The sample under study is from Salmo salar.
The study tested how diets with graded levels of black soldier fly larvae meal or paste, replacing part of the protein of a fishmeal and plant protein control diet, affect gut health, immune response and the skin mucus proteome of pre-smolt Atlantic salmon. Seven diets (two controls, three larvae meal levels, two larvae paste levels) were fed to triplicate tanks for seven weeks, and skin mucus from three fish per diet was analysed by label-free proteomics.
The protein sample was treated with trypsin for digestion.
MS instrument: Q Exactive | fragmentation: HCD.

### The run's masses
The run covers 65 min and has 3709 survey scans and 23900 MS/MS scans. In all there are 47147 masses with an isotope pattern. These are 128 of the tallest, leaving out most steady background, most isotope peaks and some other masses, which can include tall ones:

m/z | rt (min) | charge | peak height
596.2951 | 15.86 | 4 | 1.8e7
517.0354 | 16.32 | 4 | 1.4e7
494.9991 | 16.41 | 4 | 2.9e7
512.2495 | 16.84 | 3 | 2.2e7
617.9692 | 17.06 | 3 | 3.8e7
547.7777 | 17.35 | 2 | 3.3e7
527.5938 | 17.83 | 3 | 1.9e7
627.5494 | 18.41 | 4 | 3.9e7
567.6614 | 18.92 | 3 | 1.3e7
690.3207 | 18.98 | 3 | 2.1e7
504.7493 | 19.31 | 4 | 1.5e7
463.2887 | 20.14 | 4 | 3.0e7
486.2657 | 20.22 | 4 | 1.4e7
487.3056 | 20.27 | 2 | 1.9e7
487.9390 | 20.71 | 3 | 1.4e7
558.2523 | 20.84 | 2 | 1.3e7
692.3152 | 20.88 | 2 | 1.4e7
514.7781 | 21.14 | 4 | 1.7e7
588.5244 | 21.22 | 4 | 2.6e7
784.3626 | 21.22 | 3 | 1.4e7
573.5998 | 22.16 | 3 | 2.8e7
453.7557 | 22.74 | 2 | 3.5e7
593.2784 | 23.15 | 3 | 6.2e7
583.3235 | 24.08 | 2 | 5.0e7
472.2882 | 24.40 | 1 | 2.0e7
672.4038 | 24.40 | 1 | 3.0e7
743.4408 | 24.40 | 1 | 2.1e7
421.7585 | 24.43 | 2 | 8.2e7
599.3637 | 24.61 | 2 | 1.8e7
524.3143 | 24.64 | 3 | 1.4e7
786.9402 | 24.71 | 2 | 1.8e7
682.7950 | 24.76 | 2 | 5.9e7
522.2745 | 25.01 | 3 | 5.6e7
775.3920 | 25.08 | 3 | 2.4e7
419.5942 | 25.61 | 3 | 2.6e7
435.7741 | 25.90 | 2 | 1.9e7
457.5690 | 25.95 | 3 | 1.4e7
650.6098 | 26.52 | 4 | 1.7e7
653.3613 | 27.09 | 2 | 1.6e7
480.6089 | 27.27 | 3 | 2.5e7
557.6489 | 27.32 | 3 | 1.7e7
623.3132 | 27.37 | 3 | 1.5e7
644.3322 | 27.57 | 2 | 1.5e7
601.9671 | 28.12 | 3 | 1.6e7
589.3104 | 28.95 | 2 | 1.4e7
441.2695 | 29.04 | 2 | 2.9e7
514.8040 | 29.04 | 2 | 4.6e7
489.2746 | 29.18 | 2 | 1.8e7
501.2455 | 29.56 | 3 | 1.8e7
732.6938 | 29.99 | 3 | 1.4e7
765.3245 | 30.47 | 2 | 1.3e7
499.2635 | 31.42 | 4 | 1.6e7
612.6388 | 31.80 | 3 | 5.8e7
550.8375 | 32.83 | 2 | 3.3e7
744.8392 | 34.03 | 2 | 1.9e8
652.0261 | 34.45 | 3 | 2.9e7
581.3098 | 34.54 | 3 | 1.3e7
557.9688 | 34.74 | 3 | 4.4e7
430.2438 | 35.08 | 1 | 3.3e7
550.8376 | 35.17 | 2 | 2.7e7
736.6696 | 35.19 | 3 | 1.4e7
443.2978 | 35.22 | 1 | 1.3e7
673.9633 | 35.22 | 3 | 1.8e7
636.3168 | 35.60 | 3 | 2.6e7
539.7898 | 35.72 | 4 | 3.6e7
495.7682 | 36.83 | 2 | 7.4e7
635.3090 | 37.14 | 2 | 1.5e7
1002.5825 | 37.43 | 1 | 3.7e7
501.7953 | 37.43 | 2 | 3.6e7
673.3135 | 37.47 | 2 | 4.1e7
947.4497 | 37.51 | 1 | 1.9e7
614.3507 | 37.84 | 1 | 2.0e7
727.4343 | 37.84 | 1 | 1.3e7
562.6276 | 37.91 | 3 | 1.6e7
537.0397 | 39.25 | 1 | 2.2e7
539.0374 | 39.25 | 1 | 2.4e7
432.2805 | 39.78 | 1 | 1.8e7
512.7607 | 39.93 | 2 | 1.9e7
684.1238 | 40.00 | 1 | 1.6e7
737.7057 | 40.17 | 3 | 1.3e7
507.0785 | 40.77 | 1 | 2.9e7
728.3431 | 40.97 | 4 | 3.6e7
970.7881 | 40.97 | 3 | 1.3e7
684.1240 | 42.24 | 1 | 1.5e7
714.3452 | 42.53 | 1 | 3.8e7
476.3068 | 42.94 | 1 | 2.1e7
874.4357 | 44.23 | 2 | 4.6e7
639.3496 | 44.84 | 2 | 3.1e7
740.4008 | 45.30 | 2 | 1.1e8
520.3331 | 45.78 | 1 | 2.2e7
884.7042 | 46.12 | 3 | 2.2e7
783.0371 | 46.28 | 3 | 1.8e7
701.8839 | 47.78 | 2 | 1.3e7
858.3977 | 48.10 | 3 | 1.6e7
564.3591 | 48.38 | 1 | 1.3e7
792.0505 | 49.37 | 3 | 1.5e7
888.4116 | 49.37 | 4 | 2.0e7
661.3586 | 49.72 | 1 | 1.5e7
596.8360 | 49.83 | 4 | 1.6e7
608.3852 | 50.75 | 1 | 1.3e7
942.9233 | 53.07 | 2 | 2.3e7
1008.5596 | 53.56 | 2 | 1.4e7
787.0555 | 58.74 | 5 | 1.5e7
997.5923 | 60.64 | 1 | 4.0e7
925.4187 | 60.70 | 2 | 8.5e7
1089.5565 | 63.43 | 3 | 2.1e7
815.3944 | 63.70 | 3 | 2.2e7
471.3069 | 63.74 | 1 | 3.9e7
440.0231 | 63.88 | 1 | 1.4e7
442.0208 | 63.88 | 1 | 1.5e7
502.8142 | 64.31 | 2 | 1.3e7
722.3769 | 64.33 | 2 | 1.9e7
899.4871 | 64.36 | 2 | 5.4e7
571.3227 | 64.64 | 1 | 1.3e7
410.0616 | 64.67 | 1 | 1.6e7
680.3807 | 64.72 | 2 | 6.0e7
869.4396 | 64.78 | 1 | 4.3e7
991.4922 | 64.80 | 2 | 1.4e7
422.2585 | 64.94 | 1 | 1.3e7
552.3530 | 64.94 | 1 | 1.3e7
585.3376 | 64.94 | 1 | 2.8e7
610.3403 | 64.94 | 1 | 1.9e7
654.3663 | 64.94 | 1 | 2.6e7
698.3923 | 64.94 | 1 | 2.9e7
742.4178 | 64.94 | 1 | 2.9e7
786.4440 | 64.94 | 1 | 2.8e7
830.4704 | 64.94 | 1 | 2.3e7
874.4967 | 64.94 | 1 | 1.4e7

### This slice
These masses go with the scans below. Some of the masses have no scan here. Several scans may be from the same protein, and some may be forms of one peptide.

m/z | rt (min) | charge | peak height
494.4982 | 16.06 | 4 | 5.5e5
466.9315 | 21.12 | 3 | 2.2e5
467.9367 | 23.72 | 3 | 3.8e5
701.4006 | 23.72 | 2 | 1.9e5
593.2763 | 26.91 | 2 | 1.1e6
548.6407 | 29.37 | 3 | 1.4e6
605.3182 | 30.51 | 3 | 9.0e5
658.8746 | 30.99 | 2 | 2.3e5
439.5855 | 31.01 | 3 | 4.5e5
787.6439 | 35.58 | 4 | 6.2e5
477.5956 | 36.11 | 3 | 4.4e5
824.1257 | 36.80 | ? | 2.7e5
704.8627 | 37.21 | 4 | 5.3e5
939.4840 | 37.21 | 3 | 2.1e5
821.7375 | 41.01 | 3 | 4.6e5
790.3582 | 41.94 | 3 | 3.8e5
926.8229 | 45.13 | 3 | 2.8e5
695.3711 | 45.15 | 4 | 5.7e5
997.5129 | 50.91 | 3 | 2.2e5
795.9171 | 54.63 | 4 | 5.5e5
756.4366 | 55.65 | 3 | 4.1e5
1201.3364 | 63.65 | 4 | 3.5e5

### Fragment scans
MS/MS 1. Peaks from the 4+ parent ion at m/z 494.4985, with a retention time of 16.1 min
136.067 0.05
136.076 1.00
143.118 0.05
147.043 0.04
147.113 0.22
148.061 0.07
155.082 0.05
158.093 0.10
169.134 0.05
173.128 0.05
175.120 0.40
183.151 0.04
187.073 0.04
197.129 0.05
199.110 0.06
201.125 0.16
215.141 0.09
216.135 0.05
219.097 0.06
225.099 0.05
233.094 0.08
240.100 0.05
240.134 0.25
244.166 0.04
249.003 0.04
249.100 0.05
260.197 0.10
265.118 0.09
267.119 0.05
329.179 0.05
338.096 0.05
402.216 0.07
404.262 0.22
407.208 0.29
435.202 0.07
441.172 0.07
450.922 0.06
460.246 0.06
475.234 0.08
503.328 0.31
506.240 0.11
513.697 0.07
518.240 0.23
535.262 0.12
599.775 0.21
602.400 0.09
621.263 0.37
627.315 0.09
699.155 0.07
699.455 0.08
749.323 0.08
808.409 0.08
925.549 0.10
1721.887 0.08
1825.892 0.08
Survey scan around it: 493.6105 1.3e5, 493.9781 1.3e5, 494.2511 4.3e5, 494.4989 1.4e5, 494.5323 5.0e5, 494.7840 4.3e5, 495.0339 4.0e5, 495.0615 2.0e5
Fragment assignments:
  136.076 imm(Y)
  147.113 y1
  260.197 y2
  407.208 a3
  435.202 b3
  506.240 b4
  621.263 b5
  749.323 b6
Likeliest peptide: YRDADQQLKSHQDELK picked at isotope +1
Posterior probability: 85%
Close rivals: another sequence or form [15%]

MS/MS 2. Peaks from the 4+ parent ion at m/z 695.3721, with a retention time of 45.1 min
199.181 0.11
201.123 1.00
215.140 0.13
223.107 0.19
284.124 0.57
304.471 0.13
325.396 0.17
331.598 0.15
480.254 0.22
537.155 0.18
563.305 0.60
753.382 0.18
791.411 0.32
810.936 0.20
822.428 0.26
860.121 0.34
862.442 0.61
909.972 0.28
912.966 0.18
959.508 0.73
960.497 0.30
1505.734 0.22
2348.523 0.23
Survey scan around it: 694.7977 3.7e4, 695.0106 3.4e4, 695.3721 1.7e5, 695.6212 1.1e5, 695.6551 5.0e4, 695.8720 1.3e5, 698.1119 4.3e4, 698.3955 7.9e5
Fragment assignments:
  201.123 b2
  284.124 PAD internal
  480.254 y9^2
  563.305 y5
  791.411 y7
  862.442 y8
  909.972 b16^2
  959.508 y9
Likeliest peptide: SLLSSYENKLVREEVAPADISSLEK picked at isotope +1
Posterior probability: 60%
Close rivals: another sequence or form [40%]

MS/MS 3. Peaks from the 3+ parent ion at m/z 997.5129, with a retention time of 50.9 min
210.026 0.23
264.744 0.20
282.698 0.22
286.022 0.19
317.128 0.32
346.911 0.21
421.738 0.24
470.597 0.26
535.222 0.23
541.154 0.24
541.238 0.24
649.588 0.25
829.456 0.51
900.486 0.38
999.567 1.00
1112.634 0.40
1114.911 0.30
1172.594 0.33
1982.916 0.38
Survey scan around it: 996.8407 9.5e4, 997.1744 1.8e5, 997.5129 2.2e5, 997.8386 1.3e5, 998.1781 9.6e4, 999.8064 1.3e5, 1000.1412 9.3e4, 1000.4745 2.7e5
Fragment assignments:
  317.128 b3
  541.238 b5-NH3
  829.456 y7
  900.486 y8
  999.567 y9
  1112.634 y10
Likeliest peptide: MANLQFAQGLMNQQSDVIVANNVQQVK picked at isotope +2
Posterior probability: 55%
Close rivals: another sequence or form [45%]

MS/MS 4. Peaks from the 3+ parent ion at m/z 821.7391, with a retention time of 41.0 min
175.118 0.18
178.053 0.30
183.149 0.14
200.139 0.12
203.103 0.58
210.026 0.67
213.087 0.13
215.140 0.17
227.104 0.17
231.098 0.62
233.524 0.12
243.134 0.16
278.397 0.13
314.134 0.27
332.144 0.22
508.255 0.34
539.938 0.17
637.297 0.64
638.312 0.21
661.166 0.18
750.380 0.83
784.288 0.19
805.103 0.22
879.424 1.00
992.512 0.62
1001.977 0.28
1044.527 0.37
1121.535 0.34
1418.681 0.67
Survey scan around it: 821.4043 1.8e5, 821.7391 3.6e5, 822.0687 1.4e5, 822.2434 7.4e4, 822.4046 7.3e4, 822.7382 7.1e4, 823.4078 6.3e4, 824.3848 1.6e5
Fragment assignments:
  175.118 y1
  203.103 a2
  213.087 b2-H2O
  215.140 TI internal
  227.104 PE internal
  231.098 b2
  243.134 EL internal
  314.134 b3-H2O
  332.144 b3
  508.255 y4
  637.297 y5
  750.380 y6
  879.424 y7
  992.512 y8
  1044.527 b9
  1121.535 y9
  1418.681 y12
Likeliest peptide: TETIQVEKDPEAELEIETMTR picked at isotope +1
Posterior probability: 99%
Close rivals: none

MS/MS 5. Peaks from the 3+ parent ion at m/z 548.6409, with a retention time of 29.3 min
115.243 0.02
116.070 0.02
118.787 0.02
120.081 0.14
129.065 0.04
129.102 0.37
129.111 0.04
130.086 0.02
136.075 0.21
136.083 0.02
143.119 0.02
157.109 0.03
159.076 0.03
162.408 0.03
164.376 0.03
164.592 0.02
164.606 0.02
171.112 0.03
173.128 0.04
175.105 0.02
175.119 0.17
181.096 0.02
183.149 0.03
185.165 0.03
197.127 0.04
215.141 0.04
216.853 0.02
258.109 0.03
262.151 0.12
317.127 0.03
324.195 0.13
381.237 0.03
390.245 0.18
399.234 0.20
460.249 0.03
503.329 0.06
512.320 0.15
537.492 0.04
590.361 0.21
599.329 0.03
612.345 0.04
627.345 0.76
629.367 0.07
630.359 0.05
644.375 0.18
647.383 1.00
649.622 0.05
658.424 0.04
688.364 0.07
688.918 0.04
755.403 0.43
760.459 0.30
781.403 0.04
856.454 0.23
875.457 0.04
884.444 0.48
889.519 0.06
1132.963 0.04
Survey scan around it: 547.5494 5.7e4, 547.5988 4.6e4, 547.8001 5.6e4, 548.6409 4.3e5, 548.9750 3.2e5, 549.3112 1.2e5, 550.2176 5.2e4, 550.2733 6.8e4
Fragment assignments:
  129.111 a1
  143.119 LG-CO internal
  157.109 y1-H2O
  171.112 LG internal
  175.119 y1
  258.109 QE internal
  262.151 y2
  324.195 y6^2
  390.245 y3
  399.234 b3
  503.329 y4
  512.320 b4
  590.361 y5
  627.345 b5
  629.367 y6-H2O
  630.359 y6-NH3
  647.383 y6
  755.403 b6
  760.459 y7
  856.454 a7
  884.444 b7
Likeliest peptide: RLELDQELGSLKSR
Posterior probability: 99%
Close rivals: none

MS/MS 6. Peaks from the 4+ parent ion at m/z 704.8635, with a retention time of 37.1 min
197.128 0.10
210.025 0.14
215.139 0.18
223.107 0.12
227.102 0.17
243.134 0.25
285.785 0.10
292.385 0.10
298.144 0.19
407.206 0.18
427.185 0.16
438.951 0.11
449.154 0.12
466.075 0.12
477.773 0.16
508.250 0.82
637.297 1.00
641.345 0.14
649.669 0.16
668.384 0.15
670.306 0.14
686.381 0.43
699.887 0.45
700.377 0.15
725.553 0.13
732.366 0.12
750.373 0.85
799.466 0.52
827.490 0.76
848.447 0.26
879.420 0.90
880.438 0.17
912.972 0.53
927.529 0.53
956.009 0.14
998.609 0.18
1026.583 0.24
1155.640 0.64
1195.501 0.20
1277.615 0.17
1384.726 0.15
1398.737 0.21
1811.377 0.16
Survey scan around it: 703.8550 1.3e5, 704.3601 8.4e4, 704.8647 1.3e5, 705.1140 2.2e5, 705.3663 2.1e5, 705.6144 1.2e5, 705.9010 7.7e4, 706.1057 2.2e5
Fragment assignments:
  197.128 TI-H2O internal
  215.139 TI internal
  227.102 PE internal
  243.134 EL internal
  407.206 y3
  508.250 y4
  637.297 y5
  668.384 b6-H2O
  686.381 b6
  699.887 b12^2
  732.366 y6-H2O
  750.373 y6
  799.466 b7
  848.447 b15^2
  879.420 y7
  912.972 b16^2
  927.529 b8
  1026.583 b9
  1155.640 b10
  1398.737 b12
Likeliest peptide: VVRTETIQVEKDPEAELEIETMTR
Posterior probability: 99%
Close rivals: none

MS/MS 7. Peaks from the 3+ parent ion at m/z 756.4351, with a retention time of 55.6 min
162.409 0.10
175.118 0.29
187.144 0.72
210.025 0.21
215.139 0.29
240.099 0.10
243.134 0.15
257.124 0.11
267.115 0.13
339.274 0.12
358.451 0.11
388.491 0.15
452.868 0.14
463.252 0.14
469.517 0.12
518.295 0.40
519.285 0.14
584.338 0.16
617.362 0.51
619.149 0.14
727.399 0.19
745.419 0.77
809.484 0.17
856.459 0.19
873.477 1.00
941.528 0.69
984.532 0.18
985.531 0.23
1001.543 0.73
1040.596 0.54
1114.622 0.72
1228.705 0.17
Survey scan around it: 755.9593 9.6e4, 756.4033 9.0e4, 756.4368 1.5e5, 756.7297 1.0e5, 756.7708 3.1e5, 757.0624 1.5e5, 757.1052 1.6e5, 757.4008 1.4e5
Fragment assignments:
  175.118 y1
  187.144 a2
  215.139 b2
  243.134 LE internal
  257.124 QQ internal
  518.295 y4
  617.362 y5
  745.419 y6
  809.484 b7-H2O
  856.459 y7-NH3
  873.477 y7
  941.528 b8
  1001.543 y8
  1040.596 b9
  1114.622 y9
Likeliest peptide: TLLEKELNVLLQQQVTLER
Posterior probability: 99%
Close rivals: none

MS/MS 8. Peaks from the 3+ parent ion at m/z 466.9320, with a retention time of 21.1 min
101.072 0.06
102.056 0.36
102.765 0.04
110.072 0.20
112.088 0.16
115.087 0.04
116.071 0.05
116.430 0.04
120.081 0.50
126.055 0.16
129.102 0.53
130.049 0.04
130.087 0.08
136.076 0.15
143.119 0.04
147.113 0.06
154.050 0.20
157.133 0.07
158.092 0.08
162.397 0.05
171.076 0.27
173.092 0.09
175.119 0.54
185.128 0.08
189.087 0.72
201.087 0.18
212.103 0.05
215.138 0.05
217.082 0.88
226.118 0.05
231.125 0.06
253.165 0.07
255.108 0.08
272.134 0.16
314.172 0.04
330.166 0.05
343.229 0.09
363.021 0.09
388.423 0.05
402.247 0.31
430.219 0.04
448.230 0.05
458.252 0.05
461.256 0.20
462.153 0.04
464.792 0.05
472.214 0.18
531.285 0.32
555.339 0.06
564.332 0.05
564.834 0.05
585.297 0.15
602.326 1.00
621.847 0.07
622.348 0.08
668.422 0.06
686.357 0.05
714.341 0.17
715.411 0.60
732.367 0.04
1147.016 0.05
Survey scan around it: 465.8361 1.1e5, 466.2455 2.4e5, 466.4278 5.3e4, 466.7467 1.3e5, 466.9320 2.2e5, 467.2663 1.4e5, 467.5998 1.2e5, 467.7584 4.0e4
Fragment assignments:
  101.072 imm(Q)
  102.056 imm(E)
  112.088 imm(R-NH3)
  158.092 y1-NH3
  175.119 y1
  255.108 b2-NH3
  272.134 b2
  343.229 y5^2
  461.256 precursor-NH3^3
  472.214 b4
  555.339 y4-NH3
  564.332 y9^2
  564.834 y9^2 iso1
  585.297 b5
  621.847 y10^2
  622.348 y10^2 iso1
  668.422 y5-NH3
  714.341 b6
Likeliest peptide: RDAELEIQRLR
Posterior probability: 95%
Close rivals: none

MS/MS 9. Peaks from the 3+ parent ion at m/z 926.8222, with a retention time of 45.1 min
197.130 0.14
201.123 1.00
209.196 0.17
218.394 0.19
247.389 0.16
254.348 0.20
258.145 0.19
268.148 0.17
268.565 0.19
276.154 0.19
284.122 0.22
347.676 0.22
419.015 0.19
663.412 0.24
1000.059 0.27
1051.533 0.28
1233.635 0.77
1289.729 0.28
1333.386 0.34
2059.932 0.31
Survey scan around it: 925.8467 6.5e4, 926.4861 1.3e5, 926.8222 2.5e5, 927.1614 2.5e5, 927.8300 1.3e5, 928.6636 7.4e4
Fragment assignments:
  201.123 b2
  258.145 y2-H2O
  276.154 y2
  284.122 PAD internal
  1051.533 b19^2
Likeliest peptide: SLLSSYENKLVREEVAPADISSLEK picked at isotope +1
Posterior probability: 60%
Close rivals: another sequence or form [40%]

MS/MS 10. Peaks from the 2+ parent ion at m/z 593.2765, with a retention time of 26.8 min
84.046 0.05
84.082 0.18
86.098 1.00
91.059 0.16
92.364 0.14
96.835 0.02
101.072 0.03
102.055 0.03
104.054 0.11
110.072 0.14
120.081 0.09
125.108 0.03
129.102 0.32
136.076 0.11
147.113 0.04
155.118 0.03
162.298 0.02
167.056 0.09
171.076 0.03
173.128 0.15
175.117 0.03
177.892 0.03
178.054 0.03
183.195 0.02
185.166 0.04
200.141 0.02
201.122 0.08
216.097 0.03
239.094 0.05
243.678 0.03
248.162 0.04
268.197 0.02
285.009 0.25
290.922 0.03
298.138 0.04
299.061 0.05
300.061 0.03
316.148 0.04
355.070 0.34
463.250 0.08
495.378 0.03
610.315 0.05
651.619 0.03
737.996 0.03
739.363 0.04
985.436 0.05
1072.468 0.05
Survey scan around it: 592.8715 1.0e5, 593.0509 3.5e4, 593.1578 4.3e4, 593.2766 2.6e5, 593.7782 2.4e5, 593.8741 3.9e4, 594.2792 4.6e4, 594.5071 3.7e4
Fragment assignments:
  84.046 imm(E-H2O)
  84.082 imm(K-NH3)
  86.098 imm(L/I)
  102.055 imm(E)
  104.054 imm(M)
  120.081 imm(F)
  129.102 y1-H2O
  147.113 y1
  173.128 a2
  201.122 b2
  216.097 TN internal
  248.162 y2
  298.138 b3-H2O
  316.148 b3
  463.250 y4
  610.315 y5
  739.363 y6
  985.436 y8
  1072.468 y9
Likeliest peptide: LSDMEFTNTK
Posterior probability: 99%
Close rivals: none

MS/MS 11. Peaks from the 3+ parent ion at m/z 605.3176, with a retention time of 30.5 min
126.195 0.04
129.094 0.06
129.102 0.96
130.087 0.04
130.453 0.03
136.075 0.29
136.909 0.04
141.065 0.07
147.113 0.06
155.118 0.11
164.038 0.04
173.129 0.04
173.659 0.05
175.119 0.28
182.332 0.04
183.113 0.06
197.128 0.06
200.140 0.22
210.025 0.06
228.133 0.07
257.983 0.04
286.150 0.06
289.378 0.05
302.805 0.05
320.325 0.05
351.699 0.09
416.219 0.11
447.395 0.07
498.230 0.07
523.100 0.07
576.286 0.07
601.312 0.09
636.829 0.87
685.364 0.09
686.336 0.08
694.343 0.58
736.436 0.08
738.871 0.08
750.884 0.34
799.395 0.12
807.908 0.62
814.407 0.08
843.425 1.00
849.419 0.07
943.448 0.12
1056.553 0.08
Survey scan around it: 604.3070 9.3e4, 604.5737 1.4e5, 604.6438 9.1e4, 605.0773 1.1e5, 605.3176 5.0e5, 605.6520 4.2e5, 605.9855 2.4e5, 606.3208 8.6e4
Fragment assignments:
  175.119 y1
  183.113 b2-NH3
  200.140 b2
  228.133 NL internal
  286.150 y2-H2O
  351.699 y5^2
  416.219 y6^2
  601.312 y9^2
  636.829 y10^2
  685.364 y5-NH3
  694.343 y11^2
  750.884 y12^2
  799.395 y13-NH3^2
  807.908 y13^2
  814.407 y6-NH3
  843.425 y14^2
  943.448 y7-NH3
Likeliest peptide: KANLDAQLEELERER
Posterior probability: 99%
Close rivals: none

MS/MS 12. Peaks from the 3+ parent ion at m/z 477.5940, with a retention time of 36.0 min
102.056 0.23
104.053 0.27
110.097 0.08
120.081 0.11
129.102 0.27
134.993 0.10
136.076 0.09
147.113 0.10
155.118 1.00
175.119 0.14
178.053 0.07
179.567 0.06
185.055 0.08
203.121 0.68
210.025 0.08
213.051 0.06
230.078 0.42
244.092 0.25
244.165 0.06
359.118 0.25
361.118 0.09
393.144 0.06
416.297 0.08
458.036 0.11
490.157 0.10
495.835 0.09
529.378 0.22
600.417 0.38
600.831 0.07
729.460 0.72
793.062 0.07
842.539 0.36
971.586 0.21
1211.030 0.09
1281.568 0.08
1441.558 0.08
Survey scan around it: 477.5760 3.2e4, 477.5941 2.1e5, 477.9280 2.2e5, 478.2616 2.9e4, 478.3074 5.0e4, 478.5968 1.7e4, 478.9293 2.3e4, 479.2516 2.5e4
Fragment assignments:
  102.056 imm(E)
  104.053 imm(M)
  129.102 y1-H2O
  147.113 y1
  203.121 a2
  230.078 DN internal
  244.092 NE internal
  359.118 DNE internal
  361.118 MDN internal
  416.297 y3
  490.157 MDNE internal
  529.378 y4
  600.417 y5
  600.831 y10^2
  729.460 y6
  842.539 y7
  971.586 y8
Likeliest peptide: VMDNELEALRLK
Posterior probability: 99%
Close rivals: none

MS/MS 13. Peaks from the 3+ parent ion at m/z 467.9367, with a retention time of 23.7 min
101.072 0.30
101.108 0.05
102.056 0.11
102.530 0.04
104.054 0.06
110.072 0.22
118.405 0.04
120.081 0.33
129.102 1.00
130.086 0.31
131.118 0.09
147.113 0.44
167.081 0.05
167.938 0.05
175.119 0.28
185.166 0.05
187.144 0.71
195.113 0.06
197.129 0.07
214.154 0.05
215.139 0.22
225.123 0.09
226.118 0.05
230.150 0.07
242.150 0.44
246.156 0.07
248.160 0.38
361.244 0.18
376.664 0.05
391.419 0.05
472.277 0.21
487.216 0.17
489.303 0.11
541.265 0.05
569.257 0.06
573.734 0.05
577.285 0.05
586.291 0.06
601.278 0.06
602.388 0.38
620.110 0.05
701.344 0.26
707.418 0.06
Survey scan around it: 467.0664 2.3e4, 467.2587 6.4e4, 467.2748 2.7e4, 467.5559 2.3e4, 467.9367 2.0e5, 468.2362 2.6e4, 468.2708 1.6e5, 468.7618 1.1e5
Fragment assignments:
  101.072 imm(Q)
  101.108 imm(K)
  102.056 imm(E)
  129.102 y1-H2O
  130.086 y1-NH3
  147.113 y1
  187.144 a2
  197.129 b2-H2O
  214.154 IQ-CO internal
  215.139 b2
  230.150 y2-H2O
  242.150 IQ internal
  248.160 y2
  361.244 y3
  472.277 y4-NH3
  487.216 KDNE internal
  489.303 y4
  602.388 y5
  701.344 b6
Likeliest peptide: TIKDNEVIQITK
Posterior probability: 99%
Close rivals: none

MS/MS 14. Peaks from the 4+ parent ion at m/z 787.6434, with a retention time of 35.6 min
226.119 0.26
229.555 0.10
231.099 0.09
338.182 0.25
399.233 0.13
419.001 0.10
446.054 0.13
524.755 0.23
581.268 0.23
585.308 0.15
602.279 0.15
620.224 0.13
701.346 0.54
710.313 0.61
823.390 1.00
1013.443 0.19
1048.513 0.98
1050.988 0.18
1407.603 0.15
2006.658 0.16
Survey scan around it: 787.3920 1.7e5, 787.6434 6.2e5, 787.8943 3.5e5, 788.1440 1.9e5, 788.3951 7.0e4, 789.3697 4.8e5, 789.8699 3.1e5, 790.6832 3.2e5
Fragment assignments:
  226.119 PQ internal
  231.099 TE internal
  338.182 y2
  524.755 y8^2
  581.268 y4
  602.279 b5
  701.346 b6
  710.313 y5
  823.390 y6
  1048.513 y8
Likeliest peptide: SKEQEVITEEEVIKVQNDPQLENEYR picked at isotope +1
Posterior probability: 90%
Close rivals: none

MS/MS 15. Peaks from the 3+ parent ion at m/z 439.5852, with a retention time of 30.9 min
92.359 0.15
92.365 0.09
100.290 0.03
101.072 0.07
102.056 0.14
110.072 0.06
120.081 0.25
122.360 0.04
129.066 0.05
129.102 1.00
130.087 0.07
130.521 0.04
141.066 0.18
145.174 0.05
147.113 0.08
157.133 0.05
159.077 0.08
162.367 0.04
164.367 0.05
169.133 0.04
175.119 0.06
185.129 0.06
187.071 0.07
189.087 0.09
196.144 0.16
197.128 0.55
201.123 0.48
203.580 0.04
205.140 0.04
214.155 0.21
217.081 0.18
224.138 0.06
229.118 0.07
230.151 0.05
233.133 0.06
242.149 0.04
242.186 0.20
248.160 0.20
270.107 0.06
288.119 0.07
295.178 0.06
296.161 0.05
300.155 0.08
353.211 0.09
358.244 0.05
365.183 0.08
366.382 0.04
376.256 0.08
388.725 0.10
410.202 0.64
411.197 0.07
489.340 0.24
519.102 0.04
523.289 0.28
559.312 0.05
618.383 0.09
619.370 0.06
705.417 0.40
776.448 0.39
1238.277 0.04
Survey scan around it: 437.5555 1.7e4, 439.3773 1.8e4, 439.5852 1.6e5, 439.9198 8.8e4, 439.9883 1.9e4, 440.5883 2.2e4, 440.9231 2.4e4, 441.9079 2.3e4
Fragment assignments:
  101.072 a1
  102.056 imm(E)
  129.102 y1-H2O
  130.087 y1-NH3
  147.113 y1
  214.155 a2
  224.138 b2-H2O
  230.151 y2-H2O
  242.149 b2
  248.160 y2
  270.107 ASE-H2O internal
  288.119 ASE internal
  295.178 b3-H2O
  296.161 b3-NH3
  300.155 LAD internal
  353.211 y6^2
  358.244 y3-H2O
  376.256 y3
  388.725 y7^2
  410.202 b4-H2O
  489.340 y4
  523.289 b5-H2O
  618.383 y5
  705.417 y6
  776.448 y7
Likeliest peptide: QLADIASELKTK
Posterior probability: 99%
Close rivals: none

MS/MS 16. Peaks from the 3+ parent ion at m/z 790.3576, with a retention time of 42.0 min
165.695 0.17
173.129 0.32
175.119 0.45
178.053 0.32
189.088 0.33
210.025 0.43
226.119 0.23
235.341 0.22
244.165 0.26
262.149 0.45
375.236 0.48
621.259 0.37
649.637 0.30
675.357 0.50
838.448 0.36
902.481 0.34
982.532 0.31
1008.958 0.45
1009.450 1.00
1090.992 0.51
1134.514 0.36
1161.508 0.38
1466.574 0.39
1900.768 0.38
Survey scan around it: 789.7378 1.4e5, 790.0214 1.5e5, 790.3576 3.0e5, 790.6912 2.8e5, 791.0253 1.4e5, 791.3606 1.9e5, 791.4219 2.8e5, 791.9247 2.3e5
Fragment assignments:
  175.119 y1
  189.088 b2
  262.149 y2
  375.236 y3
  675.357 y5
  902.481 y7
  1008.958 y16^2
  1466.574 b12
Likeliest peptide: TSYSNYRSDYDNLNNWLSR picked at isotope +1
Posterior probability: 80%
Close rivals: another sequence or form [20%]

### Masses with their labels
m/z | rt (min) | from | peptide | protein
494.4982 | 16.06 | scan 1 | YRDADQQLKSHQDELK picked at isotope +1 | Periplakin isoform X1 (A0ABM3EL59)
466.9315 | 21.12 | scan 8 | RDAELEIQRLR | Periplakin isoform X1 (A0ABM3EL59)
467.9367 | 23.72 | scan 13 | TIKDNEVIQITK | Periplakin isoform X1 (A0ABM3EL59)
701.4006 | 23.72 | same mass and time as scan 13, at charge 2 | TIKDNEVIQITK | Periplakin isoform X1 (A0ABM3EL59)
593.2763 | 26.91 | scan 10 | LSDMEFTNTK | Periplakin isoform X1 (A0ABM3EL59)
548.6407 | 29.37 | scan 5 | RLELDQELGSLKSR | Periplakin isoform X1 (A0ABM3EL59)
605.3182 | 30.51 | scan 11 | KANLDAQLEELERER | Periplakin isoform X1 (A0ABM3EL59)
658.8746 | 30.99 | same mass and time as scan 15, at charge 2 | QLADIASELKTK | Periplakin isoform X1 (A0ABM3EL59)
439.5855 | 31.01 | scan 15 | QLADIASELKTK | Periplakin isoform X1 (A0ABM3EL59)
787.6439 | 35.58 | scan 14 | SKEQEVITEEEVIKVQNDPQLENEYR picked at isotope +1 | Periplakin isoform X1 (A0ABM3EL59)
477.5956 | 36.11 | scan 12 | VMDNELEALRLK | Periplakin isoform X1 (A0ABM3EL59)
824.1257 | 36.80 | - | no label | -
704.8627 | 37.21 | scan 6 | VVRTETIQVEKDPEAELEIETMTR | Periplakin isoform X1 (A0ABM3EL59)
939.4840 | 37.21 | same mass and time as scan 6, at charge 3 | VVRTETIQVEKDPEAELEIETMTR | Periplakin isoform X1 (A0ABM3EL59)
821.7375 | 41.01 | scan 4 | TETIQVEKDPEAELEIETMTR picked at isotope +1 | Periplakin isoform X1 (A0ABM3EL59)
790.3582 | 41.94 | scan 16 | TSYSNYRSDYDNLNNWLSR picked at isotope +1 (uncertain) | Periplakin isoform X1 (A0ABM3EL59), if the peptide is right
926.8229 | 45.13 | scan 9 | SLLSSYENKLVREEVAPADISSLEK picked at isotope +1 (uncertain) | Periplakin isoform X1 (A0ABM3EL59), if the peptide is right
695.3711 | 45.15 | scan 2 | SLLSSYENKLVREEVAPADISSLEK picked at isotope +1 (uncertain) | Periplakin isoform X1 (A0ABM3EL59), if the peptide is right
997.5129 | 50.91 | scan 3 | MANLQFAQGLMNQQSDVIVANNVQQVK picked at isotope +2 (uncertain) | Periplakin isoform X1 (A0ABM3EL59), if the peptide is right
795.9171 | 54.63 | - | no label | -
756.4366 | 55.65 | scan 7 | TLLEKELNVLLQQQVTLER | Periplakin isoform X1 (A0ABM3EL59)
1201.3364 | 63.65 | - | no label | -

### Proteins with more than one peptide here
- Scans 1, 4, 5, 6, 7, 8, 10, 11, 12, 13, 14 and 15: 12 peptides of Periplakin isoform X1 (LOC106596322, A0ABM3EL59). These scans cover residues 653-664, 964-975, 1023-1034, 1044-1069, 1200-1215, 1394-1408, 1412-1422, 1472-1490, 1497-1520 and 1529-1552 of its 1756 residues. Scans 2, 3, 9 and 16 may belong here too.